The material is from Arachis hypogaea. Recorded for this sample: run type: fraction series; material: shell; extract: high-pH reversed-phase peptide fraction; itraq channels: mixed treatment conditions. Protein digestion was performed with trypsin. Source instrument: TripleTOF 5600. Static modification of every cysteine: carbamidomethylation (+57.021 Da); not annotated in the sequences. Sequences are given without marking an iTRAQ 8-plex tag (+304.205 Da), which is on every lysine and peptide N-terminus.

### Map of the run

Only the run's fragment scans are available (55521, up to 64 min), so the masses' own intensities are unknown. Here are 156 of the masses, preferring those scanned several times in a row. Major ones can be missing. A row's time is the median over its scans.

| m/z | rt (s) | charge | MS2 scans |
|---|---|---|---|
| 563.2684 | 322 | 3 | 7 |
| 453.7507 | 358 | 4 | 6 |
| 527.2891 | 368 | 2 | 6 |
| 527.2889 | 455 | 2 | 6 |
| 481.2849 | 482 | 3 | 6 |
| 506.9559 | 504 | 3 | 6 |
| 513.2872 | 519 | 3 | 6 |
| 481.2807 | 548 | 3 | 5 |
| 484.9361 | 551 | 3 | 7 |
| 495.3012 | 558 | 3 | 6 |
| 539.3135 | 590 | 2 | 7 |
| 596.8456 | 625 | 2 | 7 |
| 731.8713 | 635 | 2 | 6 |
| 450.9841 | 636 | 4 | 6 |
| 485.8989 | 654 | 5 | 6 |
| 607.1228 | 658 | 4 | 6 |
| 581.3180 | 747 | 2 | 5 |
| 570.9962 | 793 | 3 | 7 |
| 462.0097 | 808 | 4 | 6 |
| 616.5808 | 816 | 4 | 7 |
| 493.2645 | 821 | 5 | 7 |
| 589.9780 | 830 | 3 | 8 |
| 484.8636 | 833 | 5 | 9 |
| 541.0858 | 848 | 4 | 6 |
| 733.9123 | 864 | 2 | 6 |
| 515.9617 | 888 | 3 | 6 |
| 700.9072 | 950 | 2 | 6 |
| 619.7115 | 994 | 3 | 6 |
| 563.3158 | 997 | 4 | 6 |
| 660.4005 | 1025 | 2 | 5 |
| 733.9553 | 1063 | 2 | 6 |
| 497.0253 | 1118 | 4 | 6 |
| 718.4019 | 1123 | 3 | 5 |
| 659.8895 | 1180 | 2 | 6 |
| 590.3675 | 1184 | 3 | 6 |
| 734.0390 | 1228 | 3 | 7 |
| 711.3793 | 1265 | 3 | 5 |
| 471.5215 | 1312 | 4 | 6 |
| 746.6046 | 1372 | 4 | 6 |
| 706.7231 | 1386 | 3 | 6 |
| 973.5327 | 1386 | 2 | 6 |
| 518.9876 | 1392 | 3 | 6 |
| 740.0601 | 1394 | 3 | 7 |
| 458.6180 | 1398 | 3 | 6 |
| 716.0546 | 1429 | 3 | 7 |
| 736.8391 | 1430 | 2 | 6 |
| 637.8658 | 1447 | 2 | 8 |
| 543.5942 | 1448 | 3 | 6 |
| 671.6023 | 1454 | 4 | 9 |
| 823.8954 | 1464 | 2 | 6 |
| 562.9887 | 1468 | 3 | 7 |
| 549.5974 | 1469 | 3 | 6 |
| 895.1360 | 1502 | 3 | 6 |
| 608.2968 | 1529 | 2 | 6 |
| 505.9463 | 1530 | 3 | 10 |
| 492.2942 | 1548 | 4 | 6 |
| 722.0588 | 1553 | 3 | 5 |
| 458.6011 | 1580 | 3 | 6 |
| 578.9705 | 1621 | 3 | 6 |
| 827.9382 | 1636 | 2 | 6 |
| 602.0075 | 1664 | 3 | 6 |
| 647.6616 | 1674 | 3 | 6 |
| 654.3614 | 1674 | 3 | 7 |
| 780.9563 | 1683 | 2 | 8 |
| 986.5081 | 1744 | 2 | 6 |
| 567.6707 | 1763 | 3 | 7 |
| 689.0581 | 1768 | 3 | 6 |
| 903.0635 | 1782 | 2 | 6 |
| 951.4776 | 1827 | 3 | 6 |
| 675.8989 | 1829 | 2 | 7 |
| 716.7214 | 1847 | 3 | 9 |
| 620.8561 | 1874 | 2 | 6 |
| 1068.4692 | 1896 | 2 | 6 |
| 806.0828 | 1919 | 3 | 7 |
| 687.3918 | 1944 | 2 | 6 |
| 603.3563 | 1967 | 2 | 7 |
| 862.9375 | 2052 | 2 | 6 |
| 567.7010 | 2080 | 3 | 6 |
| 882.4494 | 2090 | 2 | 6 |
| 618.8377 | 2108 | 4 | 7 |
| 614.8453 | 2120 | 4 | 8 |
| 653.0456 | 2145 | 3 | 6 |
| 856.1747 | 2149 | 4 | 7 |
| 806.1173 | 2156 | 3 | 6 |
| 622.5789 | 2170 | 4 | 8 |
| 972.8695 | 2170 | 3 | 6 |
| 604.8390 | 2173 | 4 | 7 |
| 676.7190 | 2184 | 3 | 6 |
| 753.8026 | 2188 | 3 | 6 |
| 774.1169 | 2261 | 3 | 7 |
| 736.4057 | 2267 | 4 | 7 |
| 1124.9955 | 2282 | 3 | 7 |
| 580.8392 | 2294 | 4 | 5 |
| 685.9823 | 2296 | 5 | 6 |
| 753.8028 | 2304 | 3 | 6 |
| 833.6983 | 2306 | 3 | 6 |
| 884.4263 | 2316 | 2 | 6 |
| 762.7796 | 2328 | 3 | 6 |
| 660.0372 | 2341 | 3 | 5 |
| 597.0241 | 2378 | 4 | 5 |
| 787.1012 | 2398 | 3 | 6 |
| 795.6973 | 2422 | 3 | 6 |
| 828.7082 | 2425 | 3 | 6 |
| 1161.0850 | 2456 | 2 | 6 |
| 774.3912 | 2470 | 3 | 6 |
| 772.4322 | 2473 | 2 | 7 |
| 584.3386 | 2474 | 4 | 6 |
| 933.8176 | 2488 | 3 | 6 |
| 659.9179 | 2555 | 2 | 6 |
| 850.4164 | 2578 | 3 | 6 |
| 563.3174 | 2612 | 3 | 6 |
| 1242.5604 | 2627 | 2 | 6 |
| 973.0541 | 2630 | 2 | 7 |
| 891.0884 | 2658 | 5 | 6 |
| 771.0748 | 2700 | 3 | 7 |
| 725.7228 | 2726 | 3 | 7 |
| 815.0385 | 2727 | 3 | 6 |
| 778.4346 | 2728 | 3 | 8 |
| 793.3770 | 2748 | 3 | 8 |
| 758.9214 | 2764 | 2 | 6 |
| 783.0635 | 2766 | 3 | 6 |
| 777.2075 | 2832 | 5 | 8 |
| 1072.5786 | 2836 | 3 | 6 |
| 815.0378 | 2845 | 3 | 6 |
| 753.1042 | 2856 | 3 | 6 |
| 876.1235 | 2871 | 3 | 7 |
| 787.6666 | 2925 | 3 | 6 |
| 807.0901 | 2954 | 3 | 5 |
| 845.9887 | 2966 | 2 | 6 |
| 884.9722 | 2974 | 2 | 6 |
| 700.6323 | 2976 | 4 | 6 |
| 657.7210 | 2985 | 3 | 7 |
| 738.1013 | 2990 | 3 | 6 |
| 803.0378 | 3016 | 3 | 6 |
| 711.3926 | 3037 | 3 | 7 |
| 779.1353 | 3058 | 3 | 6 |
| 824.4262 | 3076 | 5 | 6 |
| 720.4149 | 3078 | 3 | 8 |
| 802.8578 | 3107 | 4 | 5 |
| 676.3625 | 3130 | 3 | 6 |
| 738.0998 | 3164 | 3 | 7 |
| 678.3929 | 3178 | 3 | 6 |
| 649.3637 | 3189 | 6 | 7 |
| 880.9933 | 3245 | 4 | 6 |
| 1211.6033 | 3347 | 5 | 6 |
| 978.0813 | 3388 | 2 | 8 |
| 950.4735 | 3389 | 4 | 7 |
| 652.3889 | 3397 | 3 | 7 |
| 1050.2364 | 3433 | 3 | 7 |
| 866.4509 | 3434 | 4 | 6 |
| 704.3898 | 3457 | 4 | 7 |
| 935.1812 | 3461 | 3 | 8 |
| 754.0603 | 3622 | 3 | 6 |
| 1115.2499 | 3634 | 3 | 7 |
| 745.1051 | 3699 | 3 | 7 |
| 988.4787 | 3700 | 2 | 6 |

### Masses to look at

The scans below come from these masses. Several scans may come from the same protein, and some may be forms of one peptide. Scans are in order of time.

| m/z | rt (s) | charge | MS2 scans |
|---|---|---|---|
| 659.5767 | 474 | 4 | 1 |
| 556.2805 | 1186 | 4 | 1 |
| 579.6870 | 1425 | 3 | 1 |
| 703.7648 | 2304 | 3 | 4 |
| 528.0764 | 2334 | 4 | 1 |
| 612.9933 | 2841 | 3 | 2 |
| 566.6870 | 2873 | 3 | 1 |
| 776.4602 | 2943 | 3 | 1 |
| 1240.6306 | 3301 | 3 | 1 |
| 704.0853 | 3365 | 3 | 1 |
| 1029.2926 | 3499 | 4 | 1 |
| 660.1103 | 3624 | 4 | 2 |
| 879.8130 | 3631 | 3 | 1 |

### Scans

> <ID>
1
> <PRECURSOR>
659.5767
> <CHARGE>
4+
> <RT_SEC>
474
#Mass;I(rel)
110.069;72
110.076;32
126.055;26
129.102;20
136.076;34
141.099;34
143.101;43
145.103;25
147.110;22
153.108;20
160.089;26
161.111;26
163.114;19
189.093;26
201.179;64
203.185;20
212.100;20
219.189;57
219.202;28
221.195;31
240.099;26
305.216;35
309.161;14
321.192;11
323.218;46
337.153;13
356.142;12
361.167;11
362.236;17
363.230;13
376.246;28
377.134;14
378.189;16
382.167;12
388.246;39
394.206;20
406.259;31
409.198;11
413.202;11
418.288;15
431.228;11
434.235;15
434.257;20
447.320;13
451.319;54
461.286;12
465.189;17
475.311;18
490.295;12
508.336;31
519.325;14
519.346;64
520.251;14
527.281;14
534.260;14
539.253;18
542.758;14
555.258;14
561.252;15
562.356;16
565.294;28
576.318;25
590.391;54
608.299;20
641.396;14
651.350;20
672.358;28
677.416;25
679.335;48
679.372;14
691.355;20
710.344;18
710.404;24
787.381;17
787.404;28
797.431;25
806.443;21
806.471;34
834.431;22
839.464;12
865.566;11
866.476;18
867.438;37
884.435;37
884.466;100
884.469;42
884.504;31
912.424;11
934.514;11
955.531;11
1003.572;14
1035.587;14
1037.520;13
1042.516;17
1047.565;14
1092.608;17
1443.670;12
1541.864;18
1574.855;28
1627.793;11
Fragment matches:
ion	m/z
y1	451.319
y2	508.336
y4	710.404
y5	797.431
b1	434.257
b2	565.294
b3	679.335
b7^2	542.758
a1	406.259
a3	651.350
imm. H	110.069
Best match: EMNPGNHVGEAHNFSSDGK (0.85)
From: PB1-like domain-containing protein (Ahy_A08g040669, A0A445BZZ4)

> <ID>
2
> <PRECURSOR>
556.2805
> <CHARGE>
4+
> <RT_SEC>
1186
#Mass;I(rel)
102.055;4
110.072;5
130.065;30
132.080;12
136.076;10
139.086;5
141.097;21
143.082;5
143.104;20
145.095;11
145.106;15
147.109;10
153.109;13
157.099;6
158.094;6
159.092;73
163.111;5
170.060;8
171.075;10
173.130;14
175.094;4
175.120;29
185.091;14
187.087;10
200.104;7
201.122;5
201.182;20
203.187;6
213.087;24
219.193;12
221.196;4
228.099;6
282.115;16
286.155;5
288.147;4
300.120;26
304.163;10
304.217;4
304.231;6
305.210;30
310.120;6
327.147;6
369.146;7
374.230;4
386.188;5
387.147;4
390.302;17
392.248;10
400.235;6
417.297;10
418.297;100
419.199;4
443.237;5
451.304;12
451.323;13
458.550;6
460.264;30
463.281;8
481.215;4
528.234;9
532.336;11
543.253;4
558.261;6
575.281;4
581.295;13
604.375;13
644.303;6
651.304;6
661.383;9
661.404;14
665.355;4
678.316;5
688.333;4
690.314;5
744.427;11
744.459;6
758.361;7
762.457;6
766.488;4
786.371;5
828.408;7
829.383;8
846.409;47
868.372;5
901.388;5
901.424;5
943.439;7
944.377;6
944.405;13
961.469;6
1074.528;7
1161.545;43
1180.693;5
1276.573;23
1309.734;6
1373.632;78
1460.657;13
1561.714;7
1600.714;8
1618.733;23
Fragment matches:
ion	m/z
y1	175.120
y2	304.163
y3	460.264
y4	575.281
y4^2	288.147
y7	846.409
y8^2	481.215
y9	1074.528
y10	1161.545
y11	1276.573
y12	1373.632
y12^3	458.550
y13	1460.657
y14	1561.714
y15	1618.733
b1	418.297
b2	604.375
b3	661.404
b4	762.457
y1-NH3	158.094
y2-H2O	286.155
y3-NH3	443.237
y4-NH3	558.261
y7-H2O	828.408
y7-NH3	829.383
y8-H2O	943.439
y8-NH3	944.405
y12-H2O^2	678.316
y15-H2O	1600.714
b4-H2O	744.427
a1	390.302
int(AA)	143.082
int(SP-CO)	157.099
int(SI-CO)	173.130
int(SP)	185.091
int(SI)	201.122
int(PD)	213.087
int(SPD)	300.120
int(PDSID)	528.234
imm. E	102.055
imm. W	159.092
Best match: IWGTSPDSIDAAEDRER (0.99)
From: Carbamoyl phosphate synthase arginine-specific large chain, chloroplastic (Ahy_A08g039279, A0A445BW99)

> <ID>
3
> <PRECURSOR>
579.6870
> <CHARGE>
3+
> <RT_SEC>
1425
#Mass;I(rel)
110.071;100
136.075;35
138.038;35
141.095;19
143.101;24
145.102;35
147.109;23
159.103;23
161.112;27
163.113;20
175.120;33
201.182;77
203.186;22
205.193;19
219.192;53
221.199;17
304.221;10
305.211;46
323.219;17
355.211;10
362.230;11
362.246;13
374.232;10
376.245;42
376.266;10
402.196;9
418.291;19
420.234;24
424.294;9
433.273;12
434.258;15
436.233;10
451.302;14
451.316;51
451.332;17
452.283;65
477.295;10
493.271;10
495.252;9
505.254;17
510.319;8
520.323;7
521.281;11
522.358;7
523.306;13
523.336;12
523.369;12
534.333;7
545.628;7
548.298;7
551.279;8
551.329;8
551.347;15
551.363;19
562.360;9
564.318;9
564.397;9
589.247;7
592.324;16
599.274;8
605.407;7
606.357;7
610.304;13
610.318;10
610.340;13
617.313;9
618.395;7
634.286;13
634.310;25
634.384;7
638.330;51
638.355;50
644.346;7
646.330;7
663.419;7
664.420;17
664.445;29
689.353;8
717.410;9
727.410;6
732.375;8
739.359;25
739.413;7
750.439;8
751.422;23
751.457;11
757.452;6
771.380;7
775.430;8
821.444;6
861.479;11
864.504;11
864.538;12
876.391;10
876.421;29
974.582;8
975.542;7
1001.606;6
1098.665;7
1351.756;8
Fragment matches:
ion	m/z
y1	451.316
y3	717.410
y5	861.479
b1	452.283
b2	551.347
b3	664.445
y2-H2O	562.360
y9-H2O^2	634.384
a1	424.294
imm. H	110.071
whole tag	305.211
Best match: FVLVISGHEK (0.95)
From: phosphoenolpyruvate carboxylase (Ahy_A09g041379, A0A445BCL2)

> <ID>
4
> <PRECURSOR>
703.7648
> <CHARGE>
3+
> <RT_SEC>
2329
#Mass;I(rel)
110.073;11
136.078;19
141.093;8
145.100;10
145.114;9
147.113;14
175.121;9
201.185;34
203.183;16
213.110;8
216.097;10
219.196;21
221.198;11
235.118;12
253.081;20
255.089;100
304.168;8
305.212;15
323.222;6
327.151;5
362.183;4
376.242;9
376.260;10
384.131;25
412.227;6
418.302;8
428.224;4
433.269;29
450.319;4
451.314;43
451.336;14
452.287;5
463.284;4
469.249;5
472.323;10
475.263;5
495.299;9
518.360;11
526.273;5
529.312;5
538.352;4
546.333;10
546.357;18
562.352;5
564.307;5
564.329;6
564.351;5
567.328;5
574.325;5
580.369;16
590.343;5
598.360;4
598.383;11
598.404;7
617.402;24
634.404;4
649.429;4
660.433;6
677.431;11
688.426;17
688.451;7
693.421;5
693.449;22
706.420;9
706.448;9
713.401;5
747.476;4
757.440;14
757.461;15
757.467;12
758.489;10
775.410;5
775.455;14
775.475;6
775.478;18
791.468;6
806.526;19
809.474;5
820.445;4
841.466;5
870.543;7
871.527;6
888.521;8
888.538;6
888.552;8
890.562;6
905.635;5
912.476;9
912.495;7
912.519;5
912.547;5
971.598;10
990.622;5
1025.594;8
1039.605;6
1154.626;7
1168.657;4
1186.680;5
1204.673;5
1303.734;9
Fragment matches:
ion	m/z
y1	451.314
y2	580.369
y3	693.449
y4	806.526
b1	376.242
b2	433.269
b3	546.357
b4	617.402
b5	688.426
b6	775.455
b7	888.552
b10	1204.673
b11	1303.734
y2-H2O	562.352
b6-H2O	757.461
b7-H2O	870.543
b8-H2O	971.598
b10-H2O	1186.680
a3	518.360
a5	660.433
whole tag	305.212
Best match: AGIAASLTSQVLIEK (0.99)
From: Carbamoyl phosphate synthase arginine-specific large chain, chloroplastic (Ahy_A08g039279, A0A445BW99)

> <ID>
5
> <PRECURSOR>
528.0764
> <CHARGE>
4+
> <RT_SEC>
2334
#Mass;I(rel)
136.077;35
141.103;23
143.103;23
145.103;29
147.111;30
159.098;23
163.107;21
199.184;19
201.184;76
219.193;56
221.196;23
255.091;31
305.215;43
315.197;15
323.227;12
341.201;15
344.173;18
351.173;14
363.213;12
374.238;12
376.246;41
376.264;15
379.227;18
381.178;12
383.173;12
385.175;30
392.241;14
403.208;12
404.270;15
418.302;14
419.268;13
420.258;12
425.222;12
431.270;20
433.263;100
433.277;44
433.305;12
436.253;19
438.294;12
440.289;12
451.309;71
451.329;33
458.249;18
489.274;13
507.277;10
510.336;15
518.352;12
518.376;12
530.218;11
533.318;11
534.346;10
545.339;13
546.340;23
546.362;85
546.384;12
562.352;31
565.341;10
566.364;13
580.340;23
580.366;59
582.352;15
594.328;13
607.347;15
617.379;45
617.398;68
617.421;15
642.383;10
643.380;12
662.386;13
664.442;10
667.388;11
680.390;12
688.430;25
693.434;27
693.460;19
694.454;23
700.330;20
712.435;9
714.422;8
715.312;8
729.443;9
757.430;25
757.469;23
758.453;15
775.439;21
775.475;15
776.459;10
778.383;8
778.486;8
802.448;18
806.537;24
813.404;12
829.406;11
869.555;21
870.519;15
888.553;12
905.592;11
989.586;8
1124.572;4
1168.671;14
Same neutral mass as scan 4, at another charge and at about the same time. Shared peaks include that scan's b2, b3, b4, b5, b7, y2, y3 and y4.
Fragment matches:
ion	m/z
y1	451.329
y2	580.366
y3	693.434
y4	806.537
y5	905.592
b1	376.246
b2	433.277
b3	546.362
b4	617.398
b5	688.430
b6	775.475
b7	888.553
b8	989.586
y2-H2O	562.352
b6-H2O	757.469
b7-H2O	870.519
a3	518.352
whole tag	305.215
Best match: AGIAASLTSQVLIEK (0.99)
From: Carbamoyl phosphate synthase arginine-specific large chain, chloroplastic (Ahy_A08g039279, A0A445BW99)

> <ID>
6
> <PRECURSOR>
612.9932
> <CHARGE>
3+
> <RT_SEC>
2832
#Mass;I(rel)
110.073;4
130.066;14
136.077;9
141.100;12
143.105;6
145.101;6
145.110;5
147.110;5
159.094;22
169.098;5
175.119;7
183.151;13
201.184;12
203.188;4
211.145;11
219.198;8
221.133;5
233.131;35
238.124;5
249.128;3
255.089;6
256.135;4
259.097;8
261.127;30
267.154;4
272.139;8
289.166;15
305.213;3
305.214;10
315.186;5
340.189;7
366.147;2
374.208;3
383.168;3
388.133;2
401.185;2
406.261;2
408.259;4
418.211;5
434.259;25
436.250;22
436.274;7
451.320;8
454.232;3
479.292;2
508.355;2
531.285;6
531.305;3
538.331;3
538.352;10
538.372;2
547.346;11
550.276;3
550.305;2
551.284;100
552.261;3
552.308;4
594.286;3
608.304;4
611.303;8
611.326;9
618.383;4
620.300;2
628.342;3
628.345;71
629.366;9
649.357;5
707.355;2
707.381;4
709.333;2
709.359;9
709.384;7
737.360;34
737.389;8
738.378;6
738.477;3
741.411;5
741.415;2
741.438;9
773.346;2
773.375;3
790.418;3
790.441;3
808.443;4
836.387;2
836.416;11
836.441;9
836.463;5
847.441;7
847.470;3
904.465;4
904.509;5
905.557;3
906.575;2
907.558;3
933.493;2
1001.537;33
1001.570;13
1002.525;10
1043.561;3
Fragment matches:
ion	m/z
y1	175.119
y2	289.166
y3	418.211
y4	531.285
y5	628.342
y6	741.415
y8	1001.537
b1	436.250
b2	551.284
b3	737.360
b4	836.416
b5	933.493
y2-NH3	272.139
y3-NH3	401.185
y5-NH3	611.326
a1	408.259
a3	709.359
int(PLE)	340.189
int(PYI)	374.208
int(PLEN)	454.232
imm. Y	136.077
imm. W	159.094
whole tag	305.213
Best match: MDWVPYIPLENR (0.99)
From: Protein HEAT INTOLERANT 4-like (Ahy_B03g063484, A0A444ZXA3)

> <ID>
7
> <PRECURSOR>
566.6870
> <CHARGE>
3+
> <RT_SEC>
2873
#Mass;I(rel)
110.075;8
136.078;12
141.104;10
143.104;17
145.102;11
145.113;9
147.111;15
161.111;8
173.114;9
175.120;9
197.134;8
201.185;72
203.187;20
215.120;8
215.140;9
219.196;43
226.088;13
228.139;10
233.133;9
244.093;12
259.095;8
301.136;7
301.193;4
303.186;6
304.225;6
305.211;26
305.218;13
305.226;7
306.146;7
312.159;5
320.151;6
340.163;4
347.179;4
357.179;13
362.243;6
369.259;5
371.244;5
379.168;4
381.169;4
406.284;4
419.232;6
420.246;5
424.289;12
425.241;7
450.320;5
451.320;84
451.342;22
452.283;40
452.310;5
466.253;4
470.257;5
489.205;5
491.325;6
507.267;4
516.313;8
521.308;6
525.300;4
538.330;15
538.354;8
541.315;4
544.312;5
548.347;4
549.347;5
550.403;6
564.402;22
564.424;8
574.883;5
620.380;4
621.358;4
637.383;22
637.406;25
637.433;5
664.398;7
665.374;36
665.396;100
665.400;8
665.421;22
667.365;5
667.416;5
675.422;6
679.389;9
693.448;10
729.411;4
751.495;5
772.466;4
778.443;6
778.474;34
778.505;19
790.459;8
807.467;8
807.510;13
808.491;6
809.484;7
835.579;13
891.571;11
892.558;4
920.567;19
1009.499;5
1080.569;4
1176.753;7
Fragment matches:
ion	m/z
y1	451.320
y2	564.402
y3	693.448
y5	920.567
b1	452.283
b3	665.396
b4	778.474
b5	891.571
y4-NH3	790.459
a1	424.289
a2	538.330
a3	637.406
int(LNE)	357.179
Best match: FNVILNELK (0.99)
From: a variant or close relative of Carbamoyl phosphate synthase arginine-specific large chain, chloroplastic (Ahy_A08g039279, A0A445BW99)

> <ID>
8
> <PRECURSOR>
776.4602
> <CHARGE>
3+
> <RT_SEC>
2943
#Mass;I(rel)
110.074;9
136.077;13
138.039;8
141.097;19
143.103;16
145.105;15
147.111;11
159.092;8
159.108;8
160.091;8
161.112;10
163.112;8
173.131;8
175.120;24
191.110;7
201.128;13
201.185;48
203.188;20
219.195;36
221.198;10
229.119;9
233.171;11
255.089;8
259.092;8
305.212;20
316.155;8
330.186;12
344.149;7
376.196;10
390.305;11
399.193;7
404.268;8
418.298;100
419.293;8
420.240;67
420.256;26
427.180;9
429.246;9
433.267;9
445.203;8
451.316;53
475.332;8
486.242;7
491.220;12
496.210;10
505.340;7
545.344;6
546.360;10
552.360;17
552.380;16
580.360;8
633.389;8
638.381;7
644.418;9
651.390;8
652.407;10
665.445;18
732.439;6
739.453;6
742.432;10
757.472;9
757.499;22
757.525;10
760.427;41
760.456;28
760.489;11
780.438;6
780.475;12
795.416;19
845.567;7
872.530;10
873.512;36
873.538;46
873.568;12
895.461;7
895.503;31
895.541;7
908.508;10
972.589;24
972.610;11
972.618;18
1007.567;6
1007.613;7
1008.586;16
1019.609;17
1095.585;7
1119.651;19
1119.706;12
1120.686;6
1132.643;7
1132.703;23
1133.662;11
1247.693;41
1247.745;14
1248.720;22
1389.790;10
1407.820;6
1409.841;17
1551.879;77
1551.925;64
Fragment matches:
ion	m/z
y1	451.316
y2	552.360
y3	665.445
y4	780.475
y5	895.503
y6	1008.586
b1	418.298
b5	760.456
b6	873.538
b7	972.610
b8	1119.651
b5-H2O	742.432
a1	390.305
whole tag	305.212
Best match: LPTSGIVFISLN[Deamidated]DLTK (0.70) / LPTSGIVFLSLN[Deamidated]DLTK (0.25)
The sequence fits with Ile and with Leu.
From: Carbamoyl phosphate synthase arginine-specific large chain, chloroplastic (Ahy_A08g039279, A0A445BW99)

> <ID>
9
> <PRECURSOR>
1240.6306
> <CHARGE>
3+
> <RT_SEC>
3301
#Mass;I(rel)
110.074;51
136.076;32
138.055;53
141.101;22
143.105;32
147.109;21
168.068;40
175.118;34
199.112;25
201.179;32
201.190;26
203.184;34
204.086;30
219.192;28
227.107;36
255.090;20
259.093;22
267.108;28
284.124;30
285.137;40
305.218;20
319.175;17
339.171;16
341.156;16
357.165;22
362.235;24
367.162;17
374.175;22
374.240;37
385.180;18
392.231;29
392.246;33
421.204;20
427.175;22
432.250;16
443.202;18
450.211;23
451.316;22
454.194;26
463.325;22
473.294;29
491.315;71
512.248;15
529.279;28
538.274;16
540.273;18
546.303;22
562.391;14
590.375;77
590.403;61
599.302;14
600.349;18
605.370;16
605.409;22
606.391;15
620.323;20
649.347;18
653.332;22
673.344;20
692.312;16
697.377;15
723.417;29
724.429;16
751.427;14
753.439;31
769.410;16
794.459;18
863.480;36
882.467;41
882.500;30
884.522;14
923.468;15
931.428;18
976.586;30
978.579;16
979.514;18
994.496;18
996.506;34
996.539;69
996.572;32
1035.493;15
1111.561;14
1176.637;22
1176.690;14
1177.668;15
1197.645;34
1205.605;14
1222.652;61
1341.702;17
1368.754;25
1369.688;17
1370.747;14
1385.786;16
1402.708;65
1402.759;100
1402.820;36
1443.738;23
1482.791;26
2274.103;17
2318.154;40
Fragment matches:
ion	m/z
y1	175.118
y3	319.175
y4	432.250
y5	546.303
y8	863.480
y11	1176.637
y12^2	653.332
y13	1402.708
y18^2	994.496
b1	392.246
b2	491.315
b3	590.375
b4	753.439
b5	882.500
b6	996.539
b9	1369.688
b10	1482.791
b17	2318.154
y5-NH3	529.279
b2-H2O	473.294
b6-NH3	979.514
b8-NH3	1205.605
a2	463.325
a3	562.391
a9	1341.702
imm. H	110.074
imm. Y	136.076
Best match: SVVYENPEFLSYFHEATPEAELGFLNIGSR (0.99)
From: phosphoenolpyruvate carboxylase (Ahy_A09g041379, A0A445BCL2)

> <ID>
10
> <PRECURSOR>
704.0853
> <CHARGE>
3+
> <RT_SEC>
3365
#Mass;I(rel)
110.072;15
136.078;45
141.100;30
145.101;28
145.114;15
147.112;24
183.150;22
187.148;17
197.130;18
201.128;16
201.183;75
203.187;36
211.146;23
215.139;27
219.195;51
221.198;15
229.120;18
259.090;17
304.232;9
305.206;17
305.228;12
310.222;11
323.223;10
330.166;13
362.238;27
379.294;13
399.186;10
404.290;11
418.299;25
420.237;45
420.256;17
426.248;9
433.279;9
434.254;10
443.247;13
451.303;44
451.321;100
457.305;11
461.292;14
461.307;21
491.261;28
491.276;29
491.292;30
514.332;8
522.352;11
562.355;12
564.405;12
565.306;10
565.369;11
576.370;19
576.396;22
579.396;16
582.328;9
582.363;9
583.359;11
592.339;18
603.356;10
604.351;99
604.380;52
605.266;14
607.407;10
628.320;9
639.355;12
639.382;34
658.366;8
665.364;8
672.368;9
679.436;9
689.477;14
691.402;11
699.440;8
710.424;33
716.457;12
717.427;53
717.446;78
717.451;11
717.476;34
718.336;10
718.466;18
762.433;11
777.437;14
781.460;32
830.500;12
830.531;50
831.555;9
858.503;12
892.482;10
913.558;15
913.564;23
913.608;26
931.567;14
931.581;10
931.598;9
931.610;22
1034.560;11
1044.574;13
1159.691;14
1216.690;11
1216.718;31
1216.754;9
Fragment matches:
ion	m/z
y1	451.321
y2	582.363
y3	639.382
y4	710.424
y5	781.460
b1	420.237
b2	491.276
b3	604.351
b4	717.446
b5	830.531
b6	931.581
b8	1159.691
b9	1216.718
b4-H2O	699.440
b6-H2O	913.564
a3	576.370
int(TIN[Deamidated])	330.166
Best match: DALLITIN[Deamidated]GIAAGMK (0.98)
From: phosphoenolpyruvate carboxylase (Ahy_A09g041379, A0A445BCL2)

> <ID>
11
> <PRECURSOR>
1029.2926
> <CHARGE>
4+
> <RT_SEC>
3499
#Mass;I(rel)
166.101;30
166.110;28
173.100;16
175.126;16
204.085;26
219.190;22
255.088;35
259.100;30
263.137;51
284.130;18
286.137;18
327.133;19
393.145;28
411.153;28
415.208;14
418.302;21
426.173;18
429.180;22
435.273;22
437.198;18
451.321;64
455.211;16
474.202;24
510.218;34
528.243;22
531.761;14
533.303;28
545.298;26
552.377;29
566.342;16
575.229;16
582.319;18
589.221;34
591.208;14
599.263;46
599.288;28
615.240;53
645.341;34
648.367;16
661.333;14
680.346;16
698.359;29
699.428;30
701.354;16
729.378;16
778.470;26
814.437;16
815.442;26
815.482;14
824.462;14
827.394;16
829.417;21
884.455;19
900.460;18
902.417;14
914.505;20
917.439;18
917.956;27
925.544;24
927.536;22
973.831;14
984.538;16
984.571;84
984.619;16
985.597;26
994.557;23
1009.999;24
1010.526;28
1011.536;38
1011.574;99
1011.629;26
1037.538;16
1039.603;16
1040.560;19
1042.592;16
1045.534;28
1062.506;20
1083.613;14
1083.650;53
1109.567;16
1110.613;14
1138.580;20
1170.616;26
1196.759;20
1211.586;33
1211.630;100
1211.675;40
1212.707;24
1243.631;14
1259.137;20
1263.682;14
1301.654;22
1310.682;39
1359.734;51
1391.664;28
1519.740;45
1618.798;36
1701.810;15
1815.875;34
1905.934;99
Fragment matches:
ion	m/z
y1	451.321
y3	699.428
y5	927.536
y6	984.571
y7	1083.650
y16^2	984.538
b1	418.302
b6	1062.506
b6^2	531.761
b9	1391.664
b10	1519.740
b11	1618.798
b13^2	917.956
b14	1905.934
b15^2	1009.999
b16^2	1045.534
b18^2	1109.567
b21^2	1259.137
b12-H2O	1701.810
int(DNY)	393.145
Best match: IDDNYHSLEQVTDALAGAGLESSNLIVGIDFTK (0.99)
From: RING-type domain-containing protein (Ahy_A03g013995, A0A445DWW3)

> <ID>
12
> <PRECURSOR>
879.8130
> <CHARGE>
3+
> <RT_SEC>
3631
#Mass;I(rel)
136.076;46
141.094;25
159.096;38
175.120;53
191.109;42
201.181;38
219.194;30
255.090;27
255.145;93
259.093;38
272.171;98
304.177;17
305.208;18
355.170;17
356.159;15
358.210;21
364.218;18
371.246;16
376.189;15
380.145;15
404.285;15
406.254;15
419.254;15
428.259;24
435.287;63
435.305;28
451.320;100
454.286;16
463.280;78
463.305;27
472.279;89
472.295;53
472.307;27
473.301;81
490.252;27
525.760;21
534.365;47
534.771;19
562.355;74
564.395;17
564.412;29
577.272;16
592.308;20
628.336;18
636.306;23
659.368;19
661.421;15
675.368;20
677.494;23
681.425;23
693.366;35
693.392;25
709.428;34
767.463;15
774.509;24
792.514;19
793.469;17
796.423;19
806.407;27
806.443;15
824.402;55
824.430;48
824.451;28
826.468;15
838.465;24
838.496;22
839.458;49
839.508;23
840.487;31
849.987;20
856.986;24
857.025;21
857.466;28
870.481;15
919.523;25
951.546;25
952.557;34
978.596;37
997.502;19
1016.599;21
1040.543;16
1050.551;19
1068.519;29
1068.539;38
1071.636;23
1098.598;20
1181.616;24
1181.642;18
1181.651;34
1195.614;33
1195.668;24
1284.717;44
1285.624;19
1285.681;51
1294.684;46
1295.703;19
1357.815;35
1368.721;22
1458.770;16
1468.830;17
Fragment matches:
ion	m/z
y1	451.320
y2	564.395
y3	677.494
y4	792.514
y5	978.596
b1	406.254
b2	463.280
b4	693.366
b5	824.402
b7	1068.539
b8	1181.616
y4-H2O	774.509
y11-H2O^2	849.987
b4-H2O	675.368
b5-H2O	806.407
a2	435.287
a7	1040.543
int(PFI)	358.210
int(YDT)	380.145
int(PFIYD)	636.306
imm. Y	136.076
Best match: TGETMPFIYDTVWDLIK (0.99)
From: Peptidase S9 prolyl oligopeptidase catalytic domain-containing protein (Ahy_A10g048149, A0A445B4E2)

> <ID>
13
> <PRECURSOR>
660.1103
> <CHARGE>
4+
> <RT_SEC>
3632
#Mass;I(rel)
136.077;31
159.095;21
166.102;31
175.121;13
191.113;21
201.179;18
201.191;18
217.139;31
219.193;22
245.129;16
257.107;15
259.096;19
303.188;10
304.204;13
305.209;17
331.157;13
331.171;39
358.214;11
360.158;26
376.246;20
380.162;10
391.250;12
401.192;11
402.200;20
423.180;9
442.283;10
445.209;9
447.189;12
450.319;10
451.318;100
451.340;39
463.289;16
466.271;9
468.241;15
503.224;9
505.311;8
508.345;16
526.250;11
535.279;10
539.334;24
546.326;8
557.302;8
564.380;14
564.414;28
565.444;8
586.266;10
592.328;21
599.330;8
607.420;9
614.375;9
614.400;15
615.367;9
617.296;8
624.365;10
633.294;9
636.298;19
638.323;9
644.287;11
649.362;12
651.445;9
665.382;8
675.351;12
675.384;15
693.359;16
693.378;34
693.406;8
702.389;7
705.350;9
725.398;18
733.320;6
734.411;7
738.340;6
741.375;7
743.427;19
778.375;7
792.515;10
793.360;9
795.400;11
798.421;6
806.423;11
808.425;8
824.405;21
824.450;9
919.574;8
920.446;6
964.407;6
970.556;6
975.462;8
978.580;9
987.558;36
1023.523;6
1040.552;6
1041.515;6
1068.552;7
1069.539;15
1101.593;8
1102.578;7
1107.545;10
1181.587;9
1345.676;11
The same neutral mass as scan 12, in a different charge state and at about the same time. The peaks in common include scan 12's b2, b4, b5, b7, y1, y4 and y5.
Fragment matches:
ion	m/z
y1	451.318
y4	792.515
y5	978.580
y6^2	539.334
b2	463.289
b3	592.328
b4	693.378
b5	824.405
b7	1068.552
b4-H2O	675.351
a4	665.382
int(PFI)	358.214
imm. Y	136.077
Best match: TGETMPFIYDTVWDLIK (0.99)
From: Peptidase S9 prolyl oligopeptidase catalytic domain-containing protein (Ahy_A10g048149, A0A445B4E2)

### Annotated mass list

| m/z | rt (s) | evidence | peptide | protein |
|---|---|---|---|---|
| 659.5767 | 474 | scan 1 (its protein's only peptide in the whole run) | EMNPGNHVGEAHNFSSDGK | PB1-like domain-containing protein (A0A445BZZ4) (rests on one peptide) |
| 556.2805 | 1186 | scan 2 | IWGTSPDSIDAAEDRER | Carbamoyl phosphate synthase arginine-specific large chain, chloroplastic (A0A445BW99) |
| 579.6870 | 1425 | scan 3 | FVLVISGHEK | phosphoenolpyruvate carboxylase (A0A445BCL2) |
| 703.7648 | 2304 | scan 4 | AGIAASLTSQVLIEK | Carbamoyl phosphate synthase arginine-specific large chain, chloroplastic (A0A445BW99) |
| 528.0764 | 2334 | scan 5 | AGIAASLTSQVLIEK | Carbamoyl phosphate synthase arginine-specific large chain, chloroplastic (A0A445BW99) |
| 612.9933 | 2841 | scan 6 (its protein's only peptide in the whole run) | MDWVPYIPLENR | Protein HEAT INTOLERANT 4-like (A0A444ZXA3) (rests on one peptide) |
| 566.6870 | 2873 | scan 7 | FNVILNELK | a variant or close relative of Carbamoyl phosphate synthase arginine-specific large chain, chloroplastic (A0A445BW99) |
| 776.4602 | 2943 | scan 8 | LPTSGIVFISLN[Deamidated]DLTK (I or L uncertain) | Carbamoyl phosphate synthase arginine-specific large chain, chloroplastic (A0A445BW99) |
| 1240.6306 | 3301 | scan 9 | SVVYENPEFLSYFHEATPEAELGFLNIGSR | phosphoenolpyruvate carboxylase (A0A445BCL2) |
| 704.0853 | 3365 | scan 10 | DALLITIN[Deamidated]GIAAGMK | phosphoenolpyruvate carboxylase (A0A445BCL2) |
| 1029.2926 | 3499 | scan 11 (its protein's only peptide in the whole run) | IDDNYHSLEQVTDALAGAGLESSNLIVGIDFTK | RING-type domain-containing protein (A0A445DWW3) (rests on one peptide) |
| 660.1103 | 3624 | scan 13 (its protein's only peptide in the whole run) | TGETMPFIYDTVWDLIK | Peptidase S9 prolyl oligopeptidase catalytic domain-containing protein (A0A445B4E2) (rests on one peptide) |
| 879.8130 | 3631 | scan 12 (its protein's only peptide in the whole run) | TGETMPFIYDTVWDLIK | Peptidase S9 prolyl oligopeptidase catalytic domain-containing protein (A0A445B4E2) (rests on one peptide) |

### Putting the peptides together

- Scans 2, 4, 5, 7 and 8: 4 peptides of Carbamoyl phosphate synthase arginine-specific large chain, chloroplastic (Ahy_A08g039279, A0A445BW99) or of its close relatives.
- Scans 3, 9 and 10: 3 peptides of phosphoenolpyruvate carboxylase (Ahy_A09g041379, A0A445BCL2). These scans cover residues 888-917, 1026-1035 and 1079-1093 of its 1096 residues.